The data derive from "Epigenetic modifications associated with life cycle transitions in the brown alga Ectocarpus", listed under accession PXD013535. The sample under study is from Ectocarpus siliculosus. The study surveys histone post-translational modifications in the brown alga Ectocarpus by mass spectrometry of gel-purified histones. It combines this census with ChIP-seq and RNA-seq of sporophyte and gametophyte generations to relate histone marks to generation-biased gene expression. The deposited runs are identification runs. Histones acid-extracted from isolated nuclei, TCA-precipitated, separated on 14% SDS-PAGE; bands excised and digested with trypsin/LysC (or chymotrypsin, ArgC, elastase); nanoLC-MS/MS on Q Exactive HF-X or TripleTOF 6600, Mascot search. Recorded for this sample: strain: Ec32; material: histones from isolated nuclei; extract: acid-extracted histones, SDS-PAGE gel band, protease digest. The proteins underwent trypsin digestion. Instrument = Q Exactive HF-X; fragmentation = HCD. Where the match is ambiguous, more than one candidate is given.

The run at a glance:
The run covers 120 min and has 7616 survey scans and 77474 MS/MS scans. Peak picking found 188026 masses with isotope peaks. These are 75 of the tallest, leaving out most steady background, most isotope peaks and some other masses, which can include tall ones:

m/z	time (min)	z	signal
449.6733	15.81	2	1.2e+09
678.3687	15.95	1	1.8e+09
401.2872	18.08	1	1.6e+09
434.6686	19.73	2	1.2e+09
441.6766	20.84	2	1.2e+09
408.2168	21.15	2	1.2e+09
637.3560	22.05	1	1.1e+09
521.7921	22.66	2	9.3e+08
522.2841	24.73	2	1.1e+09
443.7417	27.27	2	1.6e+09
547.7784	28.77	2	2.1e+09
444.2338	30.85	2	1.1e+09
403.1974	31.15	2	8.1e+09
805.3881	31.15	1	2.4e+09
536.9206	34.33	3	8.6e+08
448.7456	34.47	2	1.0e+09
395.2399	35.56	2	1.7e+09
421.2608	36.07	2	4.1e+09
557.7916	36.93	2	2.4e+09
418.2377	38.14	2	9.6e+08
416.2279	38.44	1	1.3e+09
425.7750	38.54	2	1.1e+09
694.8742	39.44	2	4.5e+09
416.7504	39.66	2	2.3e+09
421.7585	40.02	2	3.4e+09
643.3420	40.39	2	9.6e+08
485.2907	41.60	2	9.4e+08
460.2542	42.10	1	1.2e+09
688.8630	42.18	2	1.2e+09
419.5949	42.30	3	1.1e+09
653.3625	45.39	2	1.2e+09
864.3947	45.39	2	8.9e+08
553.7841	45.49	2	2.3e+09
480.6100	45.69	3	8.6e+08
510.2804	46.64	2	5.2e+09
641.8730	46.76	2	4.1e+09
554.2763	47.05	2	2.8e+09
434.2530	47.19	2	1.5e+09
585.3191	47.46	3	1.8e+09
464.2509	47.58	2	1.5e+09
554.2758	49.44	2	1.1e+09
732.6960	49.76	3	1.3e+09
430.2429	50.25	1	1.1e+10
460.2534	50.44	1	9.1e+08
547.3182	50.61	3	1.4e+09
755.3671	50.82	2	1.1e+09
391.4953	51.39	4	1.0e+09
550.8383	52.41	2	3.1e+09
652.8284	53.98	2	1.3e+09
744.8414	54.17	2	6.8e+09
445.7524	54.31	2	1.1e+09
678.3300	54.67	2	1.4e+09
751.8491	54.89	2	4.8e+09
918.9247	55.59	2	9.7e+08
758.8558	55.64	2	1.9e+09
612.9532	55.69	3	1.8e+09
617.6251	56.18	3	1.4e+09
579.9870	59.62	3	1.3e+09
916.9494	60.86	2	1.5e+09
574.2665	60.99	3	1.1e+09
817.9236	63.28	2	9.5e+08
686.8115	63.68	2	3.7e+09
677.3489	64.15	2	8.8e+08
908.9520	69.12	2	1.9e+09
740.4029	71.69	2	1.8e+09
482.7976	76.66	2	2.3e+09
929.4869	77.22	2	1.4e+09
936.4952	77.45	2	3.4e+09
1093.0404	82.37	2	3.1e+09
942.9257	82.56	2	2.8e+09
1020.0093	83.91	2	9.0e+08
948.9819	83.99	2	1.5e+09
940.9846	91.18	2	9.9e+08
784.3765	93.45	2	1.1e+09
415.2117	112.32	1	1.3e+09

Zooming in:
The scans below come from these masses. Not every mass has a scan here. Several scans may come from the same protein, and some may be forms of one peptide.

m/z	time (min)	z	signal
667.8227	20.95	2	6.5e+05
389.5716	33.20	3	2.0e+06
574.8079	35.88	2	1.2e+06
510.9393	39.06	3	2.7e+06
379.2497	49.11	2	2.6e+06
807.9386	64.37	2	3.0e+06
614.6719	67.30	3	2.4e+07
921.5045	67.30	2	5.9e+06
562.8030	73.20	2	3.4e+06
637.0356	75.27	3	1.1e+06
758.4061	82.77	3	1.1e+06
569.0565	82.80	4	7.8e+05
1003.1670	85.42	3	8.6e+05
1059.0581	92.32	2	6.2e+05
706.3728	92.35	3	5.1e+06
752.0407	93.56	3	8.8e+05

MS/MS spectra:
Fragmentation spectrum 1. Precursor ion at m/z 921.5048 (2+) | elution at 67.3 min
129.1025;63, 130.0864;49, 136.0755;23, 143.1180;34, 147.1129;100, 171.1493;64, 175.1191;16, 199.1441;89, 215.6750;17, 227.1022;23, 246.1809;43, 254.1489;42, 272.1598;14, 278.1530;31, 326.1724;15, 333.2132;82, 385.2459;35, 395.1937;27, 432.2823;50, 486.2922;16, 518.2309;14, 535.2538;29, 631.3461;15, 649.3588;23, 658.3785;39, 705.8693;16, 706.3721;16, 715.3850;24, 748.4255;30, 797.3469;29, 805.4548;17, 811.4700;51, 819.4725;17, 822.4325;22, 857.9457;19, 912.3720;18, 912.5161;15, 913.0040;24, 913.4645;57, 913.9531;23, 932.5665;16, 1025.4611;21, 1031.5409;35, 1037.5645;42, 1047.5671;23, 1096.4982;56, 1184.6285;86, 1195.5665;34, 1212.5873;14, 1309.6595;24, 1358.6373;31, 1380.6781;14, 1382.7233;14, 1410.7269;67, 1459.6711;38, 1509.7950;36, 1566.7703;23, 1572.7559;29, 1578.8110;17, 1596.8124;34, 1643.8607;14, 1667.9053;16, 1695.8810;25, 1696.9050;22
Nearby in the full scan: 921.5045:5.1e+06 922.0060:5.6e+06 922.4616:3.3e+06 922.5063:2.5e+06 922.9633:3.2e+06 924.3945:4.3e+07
Top candidate: VVVDELRPEFPEVSVK
Certainty: 0.99
Source protein: Uncharacterized protein (Esi_0516_0014, D8LP00)
Ions assigned:
y(1): 147.11
y(2): 246.18
y(3): 333.21
y(4): 432.28
y(6): 658.38
y(7): 805.45
y(9): 1031.54
y(12)++: 715.39
y(14): 1643.86
y(14)++: 822.43
b(2): 199.14
b(7): 811.47
b(9): 1037.56
b(10): 1184.63
b(12): 1410.73
b(12)++: 705.87
b(13): 1509.80
b(14): 1596.81
b(15): 1695.88
y(1)-H2O: 129.10
y(1)-NH3: 130.09
b(14)-H2O: 1578.81
a(2): 171.15
a(12): 1382.72
a(15): 1667.91
int PE: 227.10
int PEV: 326.17
b(12)++ iso1: 706.37

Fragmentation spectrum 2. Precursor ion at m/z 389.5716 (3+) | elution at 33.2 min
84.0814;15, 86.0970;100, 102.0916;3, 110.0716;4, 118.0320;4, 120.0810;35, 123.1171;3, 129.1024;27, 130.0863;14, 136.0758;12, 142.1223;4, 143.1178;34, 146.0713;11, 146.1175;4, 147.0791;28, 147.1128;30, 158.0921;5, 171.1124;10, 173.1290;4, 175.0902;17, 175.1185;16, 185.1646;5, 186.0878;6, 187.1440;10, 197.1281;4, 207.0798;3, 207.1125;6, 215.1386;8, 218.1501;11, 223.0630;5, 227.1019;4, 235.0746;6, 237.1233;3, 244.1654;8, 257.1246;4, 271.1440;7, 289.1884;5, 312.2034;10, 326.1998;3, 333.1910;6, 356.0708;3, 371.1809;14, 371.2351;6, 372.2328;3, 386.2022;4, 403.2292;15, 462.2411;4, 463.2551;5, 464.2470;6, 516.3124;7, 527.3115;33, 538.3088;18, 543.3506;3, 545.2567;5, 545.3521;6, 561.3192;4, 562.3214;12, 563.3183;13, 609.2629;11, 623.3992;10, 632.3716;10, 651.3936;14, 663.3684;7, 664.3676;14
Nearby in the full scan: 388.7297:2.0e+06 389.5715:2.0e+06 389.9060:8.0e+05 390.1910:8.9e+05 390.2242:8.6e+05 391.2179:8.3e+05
Top candidate: LGRPNLINAAK
Certainty: 0.99
Source protein: T-complex protein 1 subunit alpha (Esi_0006_0148, D8LQJ7)
Ions assigned:
y(1): 147.11
y(2): 218.15
y(3): 289.19
y(4): 403.23
y(5): 516.31
y(10)++: 527.31
b(2): 171.11
b(5): 538.31
b(6): 651.39
b(6)++: 326.20
y(1)-H2O: 129.10
y(1)-NH3: 130.09
y(4)-NH3: 386.20
a(2): 143.12
a(6): 623.40
int NA-CO: 158.09
int NA: 186.09
int NAA: 257.12
immonium K-NH3: 84.08
immonium L/I: 86.10

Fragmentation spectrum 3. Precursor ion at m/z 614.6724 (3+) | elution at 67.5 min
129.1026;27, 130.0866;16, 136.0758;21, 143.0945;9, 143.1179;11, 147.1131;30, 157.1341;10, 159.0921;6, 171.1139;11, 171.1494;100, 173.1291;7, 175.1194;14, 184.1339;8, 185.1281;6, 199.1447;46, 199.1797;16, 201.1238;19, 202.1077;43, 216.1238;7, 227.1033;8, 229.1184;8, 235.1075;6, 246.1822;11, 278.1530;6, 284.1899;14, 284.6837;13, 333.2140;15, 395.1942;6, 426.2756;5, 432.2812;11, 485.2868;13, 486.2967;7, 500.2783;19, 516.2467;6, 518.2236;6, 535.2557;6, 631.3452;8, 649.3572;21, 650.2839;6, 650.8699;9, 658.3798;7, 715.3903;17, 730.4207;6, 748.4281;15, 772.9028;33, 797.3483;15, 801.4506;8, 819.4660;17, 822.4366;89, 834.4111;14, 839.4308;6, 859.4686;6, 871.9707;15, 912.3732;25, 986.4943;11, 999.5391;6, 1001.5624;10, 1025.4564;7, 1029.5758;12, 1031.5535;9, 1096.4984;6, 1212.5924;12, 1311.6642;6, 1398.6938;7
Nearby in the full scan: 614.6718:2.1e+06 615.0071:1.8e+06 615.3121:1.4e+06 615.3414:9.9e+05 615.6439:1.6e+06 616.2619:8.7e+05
The same neutral mass as scan 1, in a different charge state and at about the same time. The peaks in common include that scan's b(2), y(1), y(2), y(3), y(4), y(6), y(12)++ and y(14)++.
Top candidate: VVVDELRPEFPEVSVK
Certainty: 0.99
Source protein: Uncharacterized protein (Esi_0516_0014, D8LP00)
Ions assigned:
y(1): 147.11
y(2): 246.18
y(3): 333.21
y(4): 432.28
y(6): 658.38
y(11)++: 650.87
y(12)++: 715.39
y(13)++: 772.90
y(14)++: 822.44
y(15)++: 871.97
b(2): 199.14
y(1)-H2O: 129.10
y(1)-NH3: 130.09
a(2): 171.15
int EV-CO: 201.12
int PE: 227.10
int EV: 229.12

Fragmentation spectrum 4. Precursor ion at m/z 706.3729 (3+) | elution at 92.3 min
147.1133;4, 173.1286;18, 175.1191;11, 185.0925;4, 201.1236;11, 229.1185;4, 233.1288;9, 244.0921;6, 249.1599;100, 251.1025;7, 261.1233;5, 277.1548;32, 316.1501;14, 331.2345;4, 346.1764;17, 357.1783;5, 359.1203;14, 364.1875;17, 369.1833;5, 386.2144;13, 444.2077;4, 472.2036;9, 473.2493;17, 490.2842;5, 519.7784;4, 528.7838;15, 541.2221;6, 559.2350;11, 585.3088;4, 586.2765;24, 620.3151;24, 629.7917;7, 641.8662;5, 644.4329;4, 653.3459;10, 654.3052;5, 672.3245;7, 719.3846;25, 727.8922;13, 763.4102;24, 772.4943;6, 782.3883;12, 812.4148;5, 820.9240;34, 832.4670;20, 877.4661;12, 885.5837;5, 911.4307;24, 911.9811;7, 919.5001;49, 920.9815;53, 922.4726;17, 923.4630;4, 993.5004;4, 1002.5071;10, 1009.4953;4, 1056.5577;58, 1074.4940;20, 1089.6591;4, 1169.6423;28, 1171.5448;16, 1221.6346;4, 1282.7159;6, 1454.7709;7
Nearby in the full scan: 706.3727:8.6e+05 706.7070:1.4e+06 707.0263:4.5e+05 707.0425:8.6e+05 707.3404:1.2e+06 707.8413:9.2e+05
Top candidate: LYSLDAGDIIHSLVFSPNR
Certainty: 0.99
Source protein: Uncharacterized protein (Esi_0516_0014, D8LP00)
Ions assigned:
y(1): 175.12
y(3): 386.21
y(4): 473.25
y(5): 620.32
y(6): 719.38
y(7): 832.47
y(8): 919.50
y(9): 1056.56
y(9)++: 528.78
y(10): 1169.64
y(11): 1282.72
y(11)++: 641.87
y(13): 1454.77
y(13)++: 727.89
y(14)++: 763.41
y(15)++: 820.92
y(16)++: 877.47
y(16)+++: 585.31
y(17)++: 920.98
y(18)++: 1002.51
b(2): 277.15
b(3): 364.19
y(9)-H2O++: 519.78
y(15)-NH3++: 812.41
y(17)-H2O++: 911.98
y(18)-H2O++: 993.50
b(3)-H2O: 346.18
a(2): 249.16
int SL-CO: 173.13
int SP: 185.09
int SL: 201.12
int LD: 229.12
int DAG: 244.09
int YS: 251.10
int SLD: 316.15
int LDAG: 357.18
int DAGD: 359.12

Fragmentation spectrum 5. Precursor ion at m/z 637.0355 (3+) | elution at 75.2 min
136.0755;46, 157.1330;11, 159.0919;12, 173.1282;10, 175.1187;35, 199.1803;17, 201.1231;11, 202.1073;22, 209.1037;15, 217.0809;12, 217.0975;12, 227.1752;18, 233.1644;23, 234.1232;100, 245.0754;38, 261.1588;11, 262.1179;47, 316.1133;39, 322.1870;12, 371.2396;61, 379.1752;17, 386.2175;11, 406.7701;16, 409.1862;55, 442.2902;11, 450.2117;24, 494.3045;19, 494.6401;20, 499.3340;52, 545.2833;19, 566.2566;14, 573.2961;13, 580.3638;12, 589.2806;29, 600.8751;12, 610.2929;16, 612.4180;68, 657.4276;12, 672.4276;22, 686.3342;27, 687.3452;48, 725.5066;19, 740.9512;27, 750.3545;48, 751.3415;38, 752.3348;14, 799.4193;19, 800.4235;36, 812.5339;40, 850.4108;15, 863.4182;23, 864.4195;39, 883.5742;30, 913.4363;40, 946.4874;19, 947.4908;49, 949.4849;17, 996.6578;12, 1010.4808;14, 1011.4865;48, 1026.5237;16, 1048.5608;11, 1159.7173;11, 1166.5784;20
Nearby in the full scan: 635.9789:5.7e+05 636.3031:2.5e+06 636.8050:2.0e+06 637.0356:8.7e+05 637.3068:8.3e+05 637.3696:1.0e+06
Top candidate: no confident match
Some peaks fit a peptide that may have been co-isolated: NFFLNWAGM(+15.99)R/2 at m/z 636.30, with y(1) 175.12, b(2) 262.12, y(3) 379.18, b(3) 409.19, y(4) 450.21, y(7) 863.42, y(8) 1010.48

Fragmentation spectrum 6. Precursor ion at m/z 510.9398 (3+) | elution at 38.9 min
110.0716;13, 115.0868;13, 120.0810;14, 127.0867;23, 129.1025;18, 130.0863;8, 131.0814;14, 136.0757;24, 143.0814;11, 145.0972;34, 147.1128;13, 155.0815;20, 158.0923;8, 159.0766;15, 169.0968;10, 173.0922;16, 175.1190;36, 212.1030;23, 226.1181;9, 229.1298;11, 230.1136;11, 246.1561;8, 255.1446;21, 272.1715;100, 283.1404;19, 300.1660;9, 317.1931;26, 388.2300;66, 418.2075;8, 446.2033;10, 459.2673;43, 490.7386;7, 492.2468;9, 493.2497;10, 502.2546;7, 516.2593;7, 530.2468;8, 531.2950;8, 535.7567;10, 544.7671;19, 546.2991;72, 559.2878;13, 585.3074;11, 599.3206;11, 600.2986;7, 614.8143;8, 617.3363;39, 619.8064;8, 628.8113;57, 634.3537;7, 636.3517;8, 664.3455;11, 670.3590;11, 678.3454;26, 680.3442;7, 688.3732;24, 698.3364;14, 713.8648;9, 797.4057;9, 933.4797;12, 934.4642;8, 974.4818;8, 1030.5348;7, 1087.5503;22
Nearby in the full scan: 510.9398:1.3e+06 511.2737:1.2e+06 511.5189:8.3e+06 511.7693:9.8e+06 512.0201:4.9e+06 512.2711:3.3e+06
Top candidate: RASGGVGPAAATAFAAR
Certainty: 0.90
Source protein: Uncharacterized protein (Esi_0044_0044, D8LNB8)
Ions assigned:
y(1): 175.12
y(2): 246.16
y(3): 317.19
y(6): 636.35
b(3)++: 158.09
b(7): 585.31
y(2)-NH3: 229.13
y(3)-NH3: 300.17
immonium F: 120.08
Likely co-fragmented peptide: GPGAYIPHHASPAVAASAAAAR/4 at m/z 511.52, with b(2) 155.08, b(3) 212.10, b(4) 283.14, y(4) 388.23, b(5) 446.20, y(5) 459.27, y(6) 546.30, b(6) 559.29, y(7) 617.34, y(8) 688.37

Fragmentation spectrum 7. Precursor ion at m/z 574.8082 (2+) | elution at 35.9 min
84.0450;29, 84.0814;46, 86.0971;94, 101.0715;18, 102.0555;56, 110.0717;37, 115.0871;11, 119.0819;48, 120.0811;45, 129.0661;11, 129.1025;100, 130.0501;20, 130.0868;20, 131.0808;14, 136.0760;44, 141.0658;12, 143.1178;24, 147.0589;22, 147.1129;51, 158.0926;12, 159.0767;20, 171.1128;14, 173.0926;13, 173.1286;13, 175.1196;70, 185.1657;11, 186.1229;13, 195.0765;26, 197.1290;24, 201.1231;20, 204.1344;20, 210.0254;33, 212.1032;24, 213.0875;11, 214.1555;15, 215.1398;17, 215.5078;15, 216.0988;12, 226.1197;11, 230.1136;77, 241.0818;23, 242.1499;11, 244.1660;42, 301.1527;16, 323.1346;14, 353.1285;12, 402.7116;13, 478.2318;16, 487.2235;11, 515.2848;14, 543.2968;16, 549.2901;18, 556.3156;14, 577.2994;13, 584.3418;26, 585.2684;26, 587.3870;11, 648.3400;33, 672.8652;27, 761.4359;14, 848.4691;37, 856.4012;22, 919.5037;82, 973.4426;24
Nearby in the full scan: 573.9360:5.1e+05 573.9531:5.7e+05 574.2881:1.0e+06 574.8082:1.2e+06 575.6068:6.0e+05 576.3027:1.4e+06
Top candidate: TQASC(+71.04)TVVLR
Certainty: 0.90
Source protein: T-complex protein 1 subunit alpha (Esi_0006_0148, D8LQJ7)
Ions assigned:
y(1): 175.12
y(5): 587.39
y(6): 761.44
y(7): 848.47
y(8): 919.50
b(2): 230.11
b(3): 301.15
y(1)-NH3: 158.09
y(9)-H2O++: 515.28
b(2)-H2O: 212.10
b(2)-NH3: 213.09
immonium Q-NH3: 84.05
immonium L/I: 86.10
immonium Q: 101.07

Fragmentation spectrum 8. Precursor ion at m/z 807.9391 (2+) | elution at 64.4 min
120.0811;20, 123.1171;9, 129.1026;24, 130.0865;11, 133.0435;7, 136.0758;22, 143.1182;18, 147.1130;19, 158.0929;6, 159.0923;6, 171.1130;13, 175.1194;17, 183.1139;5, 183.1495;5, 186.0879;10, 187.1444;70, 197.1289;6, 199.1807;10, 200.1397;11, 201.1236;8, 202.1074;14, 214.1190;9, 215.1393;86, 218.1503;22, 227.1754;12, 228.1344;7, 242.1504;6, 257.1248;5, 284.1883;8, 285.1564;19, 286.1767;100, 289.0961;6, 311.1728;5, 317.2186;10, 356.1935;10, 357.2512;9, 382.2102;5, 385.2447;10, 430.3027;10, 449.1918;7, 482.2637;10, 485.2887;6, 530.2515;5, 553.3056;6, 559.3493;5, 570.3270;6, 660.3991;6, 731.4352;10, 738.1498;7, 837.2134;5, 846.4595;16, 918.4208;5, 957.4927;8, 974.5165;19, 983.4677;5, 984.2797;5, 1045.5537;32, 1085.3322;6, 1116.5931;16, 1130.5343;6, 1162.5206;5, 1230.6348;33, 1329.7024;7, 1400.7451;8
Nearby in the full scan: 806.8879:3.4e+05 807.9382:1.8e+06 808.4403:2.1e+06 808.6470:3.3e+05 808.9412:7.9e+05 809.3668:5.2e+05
Top candidate: TLAVNAAQDATELVAK
Certainty: 0.99
Source protein: T-complex protein 1 subunit alpha (Esi_0006_0148, D8LQJ7)
Ions assigned:
y(1): 147.11
y(2): 218.15
y(3): 317.22
y(4): 430.30
y(5): 559.35
y(6): 660.40
y(7): 731.44
y(8): 846.46
y(9): 974.52
y(10): 1045.55
y(11): 1116.59
y(12): 1230.63
y(13): 1329.70
y(14): 1400.75
b(2): 215.14
b(3): 286.18
b(4): 385.24
b(6): 570.33
y(1)-H2O: 129.10
y(1)-NH3: 130.09
y(2)-H2O: 200.14
y(2)-NH3: 201.12
y(9)-NH3: 957.49
b(2)-H2O: 197.13
b(5)-NH3: 482.26
a(2): 187.14
a(4): 357.25
int AV-CO: 143.12
int NA-CO: 158.09
int AV: 171.11
int NA: 186.09
int VN: 214.12
int NAA: 257.12
int AVN: 285.16
int AVNA: 356.19

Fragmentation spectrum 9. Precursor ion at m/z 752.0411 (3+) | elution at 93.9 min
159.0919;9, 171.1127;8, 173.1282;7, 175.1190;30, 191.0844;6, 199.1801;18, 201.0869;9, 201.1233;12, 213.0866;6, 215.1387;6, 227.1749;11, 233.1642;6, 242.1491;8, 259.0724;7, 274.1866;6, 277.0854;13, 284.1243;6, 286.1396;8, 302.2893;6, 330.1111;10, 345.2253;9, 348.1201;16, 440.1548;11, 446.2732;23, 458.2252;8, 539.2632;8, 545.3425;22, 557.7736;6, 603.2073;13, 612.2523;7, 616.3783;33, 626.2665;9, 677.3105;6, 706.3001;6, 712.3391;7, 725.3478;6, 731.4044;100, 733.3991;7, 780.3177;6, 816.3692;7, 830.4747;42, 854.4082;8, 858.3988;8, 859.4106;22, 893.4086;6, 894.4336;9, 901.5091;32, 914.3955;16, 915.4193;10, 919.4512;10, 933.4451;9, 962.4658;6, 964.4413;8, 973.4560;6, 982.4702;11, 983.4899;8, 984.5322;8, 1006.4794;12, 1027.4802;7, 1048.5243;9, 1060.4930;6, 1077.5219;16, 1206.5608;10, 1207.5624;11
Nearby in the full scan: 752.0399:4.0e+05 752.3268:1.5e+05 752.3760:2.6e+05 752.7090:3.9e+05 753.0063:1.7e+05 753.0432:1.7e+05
Top candidate: ILGPESDFFAEM(+15.99)AVDAVTAVR
Certainty: 0.99
Source protein: T-complex protein 1 subunit alpha (Esi_0006_0148, D8LQJ7)
Ions assigned:
y(1): 175.12
y(2): 274.19
y(3): 345.23
y(4): 446.27
y(5): 545.34
y(6): 616.38
y(7): 731.40
y(8): 830.47
y(9): 901.51
b(2): 227.17
b(7): 712.34
b(8): 859.41
b(9): 1006.48
b(10): 1077.52
b(11): 1206.56
a(2): 199.18
int LG: 171.11
int VT-CO: 173.13
int AE: 201.09
int VT: 201.12
int EM(+15.99)-H2O: 259.07
int EM(+15.99): 277.09
int GPE: 284.12
int AVD: 286.14
int AEM(+15.99)-H2O: 330.11
int AEM(+15.99): 348.12
b(11) iso1: 1207.56

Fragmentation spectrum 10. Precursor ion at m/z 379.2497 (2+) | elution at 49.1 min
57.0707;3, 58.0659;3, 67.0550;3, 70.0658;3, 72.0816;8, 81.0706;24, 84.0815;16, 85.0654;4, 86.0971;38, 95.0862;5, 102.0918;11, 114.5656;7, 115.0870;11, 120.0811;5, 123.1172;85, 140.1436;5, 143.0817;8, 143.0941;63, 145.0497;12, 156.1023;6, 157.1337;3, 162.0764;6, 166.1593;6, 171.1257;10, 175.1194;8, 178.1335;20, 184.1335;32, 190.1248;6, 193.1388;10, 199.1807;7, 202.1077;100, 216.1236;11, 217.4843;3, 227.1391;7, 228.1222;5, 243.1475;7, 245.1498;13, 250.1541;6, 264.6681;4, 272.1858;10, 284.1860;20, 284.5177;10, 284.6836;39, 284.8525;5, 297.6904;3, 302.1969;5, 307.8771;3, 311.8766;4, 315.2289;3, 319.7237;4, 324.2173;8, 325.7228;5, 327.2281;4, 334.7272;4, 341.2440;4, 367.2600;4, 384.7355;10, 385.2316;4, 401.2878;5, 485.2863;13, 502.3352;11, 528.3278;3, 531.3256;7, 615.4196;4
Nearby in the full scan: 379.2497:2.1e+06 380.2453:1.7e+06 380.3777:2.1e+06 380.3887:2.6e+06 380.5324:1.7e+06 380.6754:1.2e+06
Top candidate: AAITILR
Certainty: 0.75
Alternatives: AALTLLR - 0.10
Source protein: T-complex protein 1 subunit alpha (Esi_0006_0148, D8LQJ7)
Ions assigned for the leading candidate:
y(1): 175.12
y(3): 401.29
y(4): 502.34
y(5): 615.42
b(2): 143.08
y(6)-H2O++: 334.73
a(2): 115.09
immonium L/I: 86.10

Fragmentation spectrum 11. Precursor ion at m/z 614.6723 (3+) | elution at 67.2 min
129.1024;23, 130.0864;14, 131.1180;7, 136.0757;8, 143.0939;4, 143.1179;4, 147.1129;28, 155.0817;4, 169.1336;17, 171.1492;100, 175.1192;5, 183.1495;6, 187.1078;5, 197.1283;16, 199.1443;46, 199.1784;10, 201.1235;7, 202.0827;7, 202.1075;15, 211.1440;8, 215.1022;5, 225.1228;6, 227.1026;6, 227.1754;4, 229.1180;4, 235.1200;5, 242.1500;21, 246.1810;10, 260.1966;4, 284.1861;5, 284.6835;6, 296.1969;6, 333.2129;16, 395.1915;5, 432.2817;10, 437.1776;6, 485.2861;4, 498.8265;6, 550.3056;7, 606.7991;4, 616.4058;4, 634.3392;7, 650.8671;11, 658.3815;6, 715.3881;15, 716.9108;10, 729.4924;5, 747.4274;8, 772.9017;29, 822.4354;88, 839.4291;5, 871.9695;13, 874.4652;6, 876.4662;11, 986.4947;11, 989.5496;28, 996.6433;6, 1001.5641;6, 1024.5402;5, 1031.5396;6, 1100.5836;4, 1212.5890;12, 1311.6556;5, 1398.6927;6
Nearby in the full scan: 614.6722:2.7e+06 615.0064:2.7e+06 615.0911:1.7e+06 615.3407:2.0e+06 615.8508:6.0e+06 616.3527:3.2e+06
Same neutral mass as scan 1, at another charge and at about the same time. Shared peaks include that scan's y(1), y(2), y(3), y(4), y(6), y(9), y(12)++ and y(14)++.
Top candidate: VVVDELRPEFPEVSVK
Certainty: 0.99
Source protein: Uncharacterized protein (Esi_0516_0014, D8LP00)
Ions assigned:
y(1): 147.11
y(2): 246.18
y(3): 333.21
y(4): 432.28
y(6): 658.38
y(9): 1031.54
y(11)++: 650.87
y(12)++: 715.39
y(13)++: 772.90
y(14)++: 822.44
y(15)++: 871.97
b(2): 199.14
y(1)-H2O: 129.10
y(1)-NH3: 130.09
a(2): 171.15
int VS: 187.11
int EV-CO: 201.12
int VD: 215.10
int PE: 227.10
int EV: 229.12

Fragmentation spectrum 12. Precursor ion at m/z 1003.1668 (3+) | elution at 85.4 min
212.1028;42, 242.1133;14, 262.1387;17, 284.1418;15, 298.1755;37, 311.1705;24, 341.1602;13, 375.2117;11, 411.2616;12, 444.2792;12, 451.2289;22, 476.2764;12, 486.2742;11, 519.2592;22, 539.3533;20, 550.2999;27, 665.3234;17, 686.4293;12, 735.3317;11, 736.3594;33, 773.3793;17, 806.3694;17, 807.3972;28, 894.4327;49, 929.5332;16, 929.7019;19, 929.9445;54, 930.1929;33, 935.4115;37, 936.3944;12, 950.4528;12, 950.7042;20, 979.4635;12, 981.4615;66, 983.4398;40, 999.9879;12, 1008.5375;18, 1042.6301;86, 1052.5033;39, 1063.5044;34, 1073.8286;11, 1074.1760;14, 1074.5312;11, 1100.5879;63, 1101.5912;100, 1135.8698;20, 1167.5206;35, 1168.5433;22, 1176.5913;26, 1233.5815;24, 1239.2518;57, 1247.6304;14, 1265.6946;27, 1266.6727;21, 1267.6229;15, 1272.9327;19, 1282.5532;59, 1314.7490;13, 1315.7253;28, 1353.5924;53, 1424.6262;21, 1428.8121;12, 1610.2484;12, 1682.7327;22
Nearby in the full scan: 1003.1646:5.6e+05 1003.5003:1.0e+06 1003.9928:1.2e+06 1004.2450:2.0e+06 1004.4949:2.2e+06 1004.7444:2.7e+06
Top candidate: ALATFKPSILPWGGGSAADDASSAADVFER
Certainty: 0.99
Source protein: Uncharacterized protein (Esi_0044_0044, D8LNB8)
Ions assigned:
y(3): 451.23
y(4): 550.30
y(5): 665.32
y(6): 736.36
y(7): 807.40
y(8): 894.43
y(9): 981.46
y(10): 1052.50
y(11): 1167.52
y(12): 1282.55
y(13): 1353.59
y(14): 1424.63
y(18): 1682.73
y(20)++: 983.44
b(9): 929.53
b(10): 1042.63
b(5)-H2O: 486.27
int PSI: 298.18
int PWG: 341.16
int PSIL: 411.26

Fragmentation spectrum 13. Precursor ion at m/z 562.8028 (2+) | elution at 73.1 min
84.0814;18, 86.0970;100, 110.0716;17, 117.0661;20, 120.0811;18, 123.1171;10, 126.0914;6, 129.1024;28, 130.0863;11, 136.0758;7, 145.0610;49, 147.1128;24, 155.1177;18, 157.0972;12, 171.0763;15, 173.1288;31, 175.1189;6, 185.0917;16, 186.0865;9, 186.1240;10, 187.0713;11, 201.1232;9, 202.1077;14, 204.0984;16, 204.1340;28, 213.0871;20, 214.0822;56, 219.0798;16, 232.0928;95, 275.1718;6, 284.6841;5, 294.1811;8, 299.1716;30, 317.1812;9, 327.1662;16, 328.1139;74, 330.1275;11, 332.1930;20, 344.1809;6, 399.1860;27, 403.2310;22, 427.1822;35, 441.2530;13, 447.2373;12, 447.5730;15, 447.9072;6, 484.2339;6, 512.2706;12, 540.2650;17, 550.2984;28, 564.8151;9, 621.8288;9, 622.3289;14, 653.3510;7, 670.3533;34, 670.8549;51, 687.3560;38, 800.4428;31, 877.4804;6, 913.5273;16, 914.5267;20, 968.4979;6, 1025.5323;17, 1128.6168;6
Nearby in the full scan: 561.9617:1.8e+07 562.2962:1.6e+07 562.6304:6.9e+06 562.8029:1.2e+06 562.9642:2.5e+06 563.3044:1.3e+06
Top candidate: VGDGELIFFK
Certainty: 0.99
Source protein: T-complex protein 1 subunit alpha (Esi_0006_0148, D8LQJ7)
Ions assigned:
y(1): 147.11
y(2): 294.18
y(3): 441.25
y(9): 1025.53
b(2): 157.10
y(1)-NH3: 130.09
a(2): 129.10
immonium K-NH3: 84.08
immonium L/I: 86.10
immonium F: 120.08
Likely co-fragmented peptide: SGSLPDDVLLHFAGAGK/3 at m/z 561.96, with b(2) 145.06, y(2) 204.13, b(3) 232.09, y(3) 275.17, y(4) 332.19, y(5) 403.23, y(6) 550.30, y(7) 687.36, y(8) 800.44, y(9) 913.53

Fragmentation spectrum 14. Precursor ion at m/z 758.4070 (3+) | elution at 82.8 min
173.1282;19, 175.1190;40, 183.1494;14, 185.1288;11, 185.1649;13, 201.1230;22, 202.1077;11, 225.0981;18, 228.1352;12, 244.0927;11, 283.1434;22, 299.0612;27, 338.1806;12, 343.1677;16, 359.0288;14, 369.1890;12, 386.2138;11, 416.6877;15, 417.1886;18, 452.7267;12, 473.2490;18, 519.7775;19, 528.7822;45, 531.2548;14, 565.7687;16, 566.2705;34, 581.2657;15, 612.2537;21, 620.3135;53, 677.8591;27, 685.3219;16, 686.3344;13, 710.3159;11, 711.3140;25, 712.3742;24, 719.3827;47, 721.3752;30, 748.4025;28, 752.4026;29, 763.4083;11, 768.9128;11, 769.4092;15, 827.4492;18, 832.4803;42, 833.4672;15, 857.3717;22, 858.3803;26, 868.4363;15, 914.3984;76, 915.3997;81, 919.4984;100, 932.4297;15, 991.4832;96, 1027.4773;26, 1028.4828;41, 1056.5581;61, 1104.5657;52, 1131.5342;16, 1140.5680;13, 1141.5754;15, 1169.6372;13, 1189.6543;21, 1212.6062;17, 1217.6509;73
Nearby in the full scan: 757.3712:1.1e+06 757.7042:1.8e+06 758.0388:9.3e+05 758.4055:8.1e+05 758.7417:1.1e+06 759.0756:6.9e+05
Against scan 4, this peptide measures about 156.10 Da heavier. The peaks in common include that scan's y(4), y(5), y(6), y(8), y(9), y(9)++, y(10) and y(14)++.
Top candidate: RLYSLDAGDIIHSLVFSPNR
Certainty: 0.99
Source protein: Uncharacterized protein (Esi_0516_0014, D8LP00)
Ions assigned:
y(1): 175.12
y(3): 386.21
y(4): 473.25
y(5): 620.31
y(6): 719.38
y(8): 919.50
y(9): 1056.56
y(9)++: 528.78
y(10): 1169.64
y(14)++: 763.41
b(6): 748.40
b(9): 991.48
b(10): 1104.57
b(11): 1217.65
b(12)++: 677.86
b(13)++: 721.38
b(15)++: 827.45
y(3)-NH3: 369.19
y(9)-H2O++: 519.78
b(13)-H2O++: 712.37
b(14)-H2O++: 768.91
b(14)-NH3++: 769.41
a(11): 1189.65
precursor-H2O+++: 752.40
int SL-CO: 173.13
int SL: 201.12
int DAG: 244.09
Likely co-fragmented peptide: HSISLM(+15.99)M(+15.99)VQALLGFEYNER/3 at m/z 757.37, with b(2) 225.10, b(3) 338.18, y(4) 581.27, y(6) 857.37, y(7) 914.40, y(8) 1027.48, y(9) 1140.57

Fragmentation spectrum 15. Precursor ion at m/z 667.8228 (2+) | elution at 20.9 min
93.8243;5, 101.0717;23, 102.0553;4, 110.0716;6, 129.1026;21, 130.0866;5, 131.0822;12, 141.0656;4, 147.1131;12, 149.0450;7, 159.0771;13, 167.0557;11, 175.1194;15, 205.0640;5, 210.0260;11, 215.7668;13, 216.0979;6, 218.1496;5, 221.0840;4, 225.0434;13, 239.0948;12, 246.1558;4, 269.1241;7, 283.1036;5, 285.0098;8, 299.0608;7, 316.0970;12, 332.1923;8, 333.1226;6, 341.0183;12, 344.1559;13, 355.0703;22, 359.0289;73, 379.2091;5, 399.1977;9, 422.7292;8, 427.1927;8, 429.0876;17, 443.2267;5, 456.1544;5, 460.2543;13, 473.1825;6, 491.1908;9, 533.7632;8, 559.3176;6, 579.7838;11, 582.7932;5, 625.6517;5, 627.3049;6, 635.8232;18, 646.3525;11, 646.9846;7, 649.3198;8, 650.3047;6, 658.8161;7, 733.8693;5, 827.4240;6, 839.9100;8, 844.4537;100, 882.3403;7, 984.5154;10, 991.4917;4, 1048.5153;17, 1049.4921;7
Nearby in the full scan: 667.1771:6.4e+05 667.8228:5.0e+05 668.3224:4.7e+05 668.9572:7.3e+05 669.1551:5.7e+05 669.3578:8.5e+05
Top candidate: ASQGM(+15.99)PTSVQNAK
Certainty: 0.99
Source protein: T-complex protein 1 subunit alpha (Esi_0006_0148, D8LQJ7)
Ions assigned:
y(1): 147.11
y(2): 218.15
y(3): 332.19
y(4): 460.25
y(5): 559.32
y(6): 646.35
y(8): 844.45
y(8)++: 422.73
y(9): 991.49
y(10): 1048.52
b(2): 159.08
b(4): 344.16
b(5): 491.19
y(1)-H2O: 129.10
y(1)-NH3: 130.09
y(4)-NH3: 443.23
y(8)-NH3: 827.42
y(10)-CH4SO: 984.52
y(11)-H2O++: 579.78
b(2)-H2O: 141.07
b(3)-H2O: 269.12
b(5)-CH4SO: 427.19
b(5)-H2O: 473.18
a(2): 131.08
precursor-CH4SO++: 635.82
precursor-H2O++: 658.82
int QGM(+15.99): 333.12
immonium Q: 101.07

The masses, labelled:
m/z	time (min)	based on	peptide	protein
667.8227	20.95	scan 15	ASQGM(+15.99)PTSVQNAK	T-complex protein 1 subunit alpha (D8LQJ7)
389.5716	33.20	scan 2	LGRPNLINAAK	T-complex protein 1 subunit alpha (D8LQJ7)
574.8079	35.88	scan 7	TQASC(+71.04)TVVLR	T-complex protein 1 subunit alpha (D8LQJ7)
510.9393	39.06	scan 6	RASGGVGPAAATAFAAR	Uncharacterized protein (D8LNB8)
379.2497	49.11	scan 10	AAITILR (I or L uncertain)	T-complex protein 1 subunit alpha (D8LQJ7)
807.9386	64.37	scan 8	TLAVNAAQDATELVAK	T-complex protein 1 subunit alpha (D8LQJ7)
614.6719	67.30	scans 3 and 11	VVVDELRPEFPEVSVK	Uncharacterized protein (D8LP00)
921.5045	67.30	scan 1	VVVDELRPEFPEVSVK	Uncharacterized protein (D8LP00)
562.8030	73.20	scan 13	VGDGELIFFK	T-complex protein 1 subunit alpha (D8LQJ7)
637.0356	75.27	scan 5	unassigned	-
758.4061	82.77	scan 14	RLYSLDAGDIIHSLVFSPNR	Uncharacterized protein (D8LP00)
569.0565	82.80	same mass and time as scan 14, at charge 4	RLYSLDAGDIIHSLVFSPNR	Uncharacterized protein (D8LP00)
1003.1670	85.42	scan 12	ALATFKPSILPWGGGSAADDASSAADVFER	Uncharacterized protein (D8LNB8)
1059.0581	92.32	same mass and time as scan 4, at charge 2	LYSLDAGDIIHSLVFSPNR	Uncharacterized protein (D8LP00)
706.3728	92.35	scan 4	LYSLDAGDIIHSLVFSPNR	Uncharacterized protein (D8LP00)
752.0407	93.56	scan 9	ILGPESDFFAEM(+15.99)AVDAVTAVR	T-complex protein 1 subunit alpha (D8LQJ7)

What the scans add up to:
- Scans 1, 3, 4, 11 and 14: 3 peptides of Uncharacterized protein (Esi_0516_0014, D8LP00). These scans cover residues 10-29 and 49-64 of its 85 residues.
- Scans 2, 7, 8, 9, 10, 13 and 15: 7 peptides of T-complex protein 1 subunit alpha (Esi_0006_0148, D8LQJ7). These scans cover residues 136-146, 153-173, 218-230, 353-362, 366-375, 448-463 and 517-523 of its 552 residues.
- Scans 6 and 12: 2 peptides of Uncharacterized protein (Esi_0044_0044, D8LNB8). These scans cover residues 1011-1040 and 1174-1190 of its 1663 residues.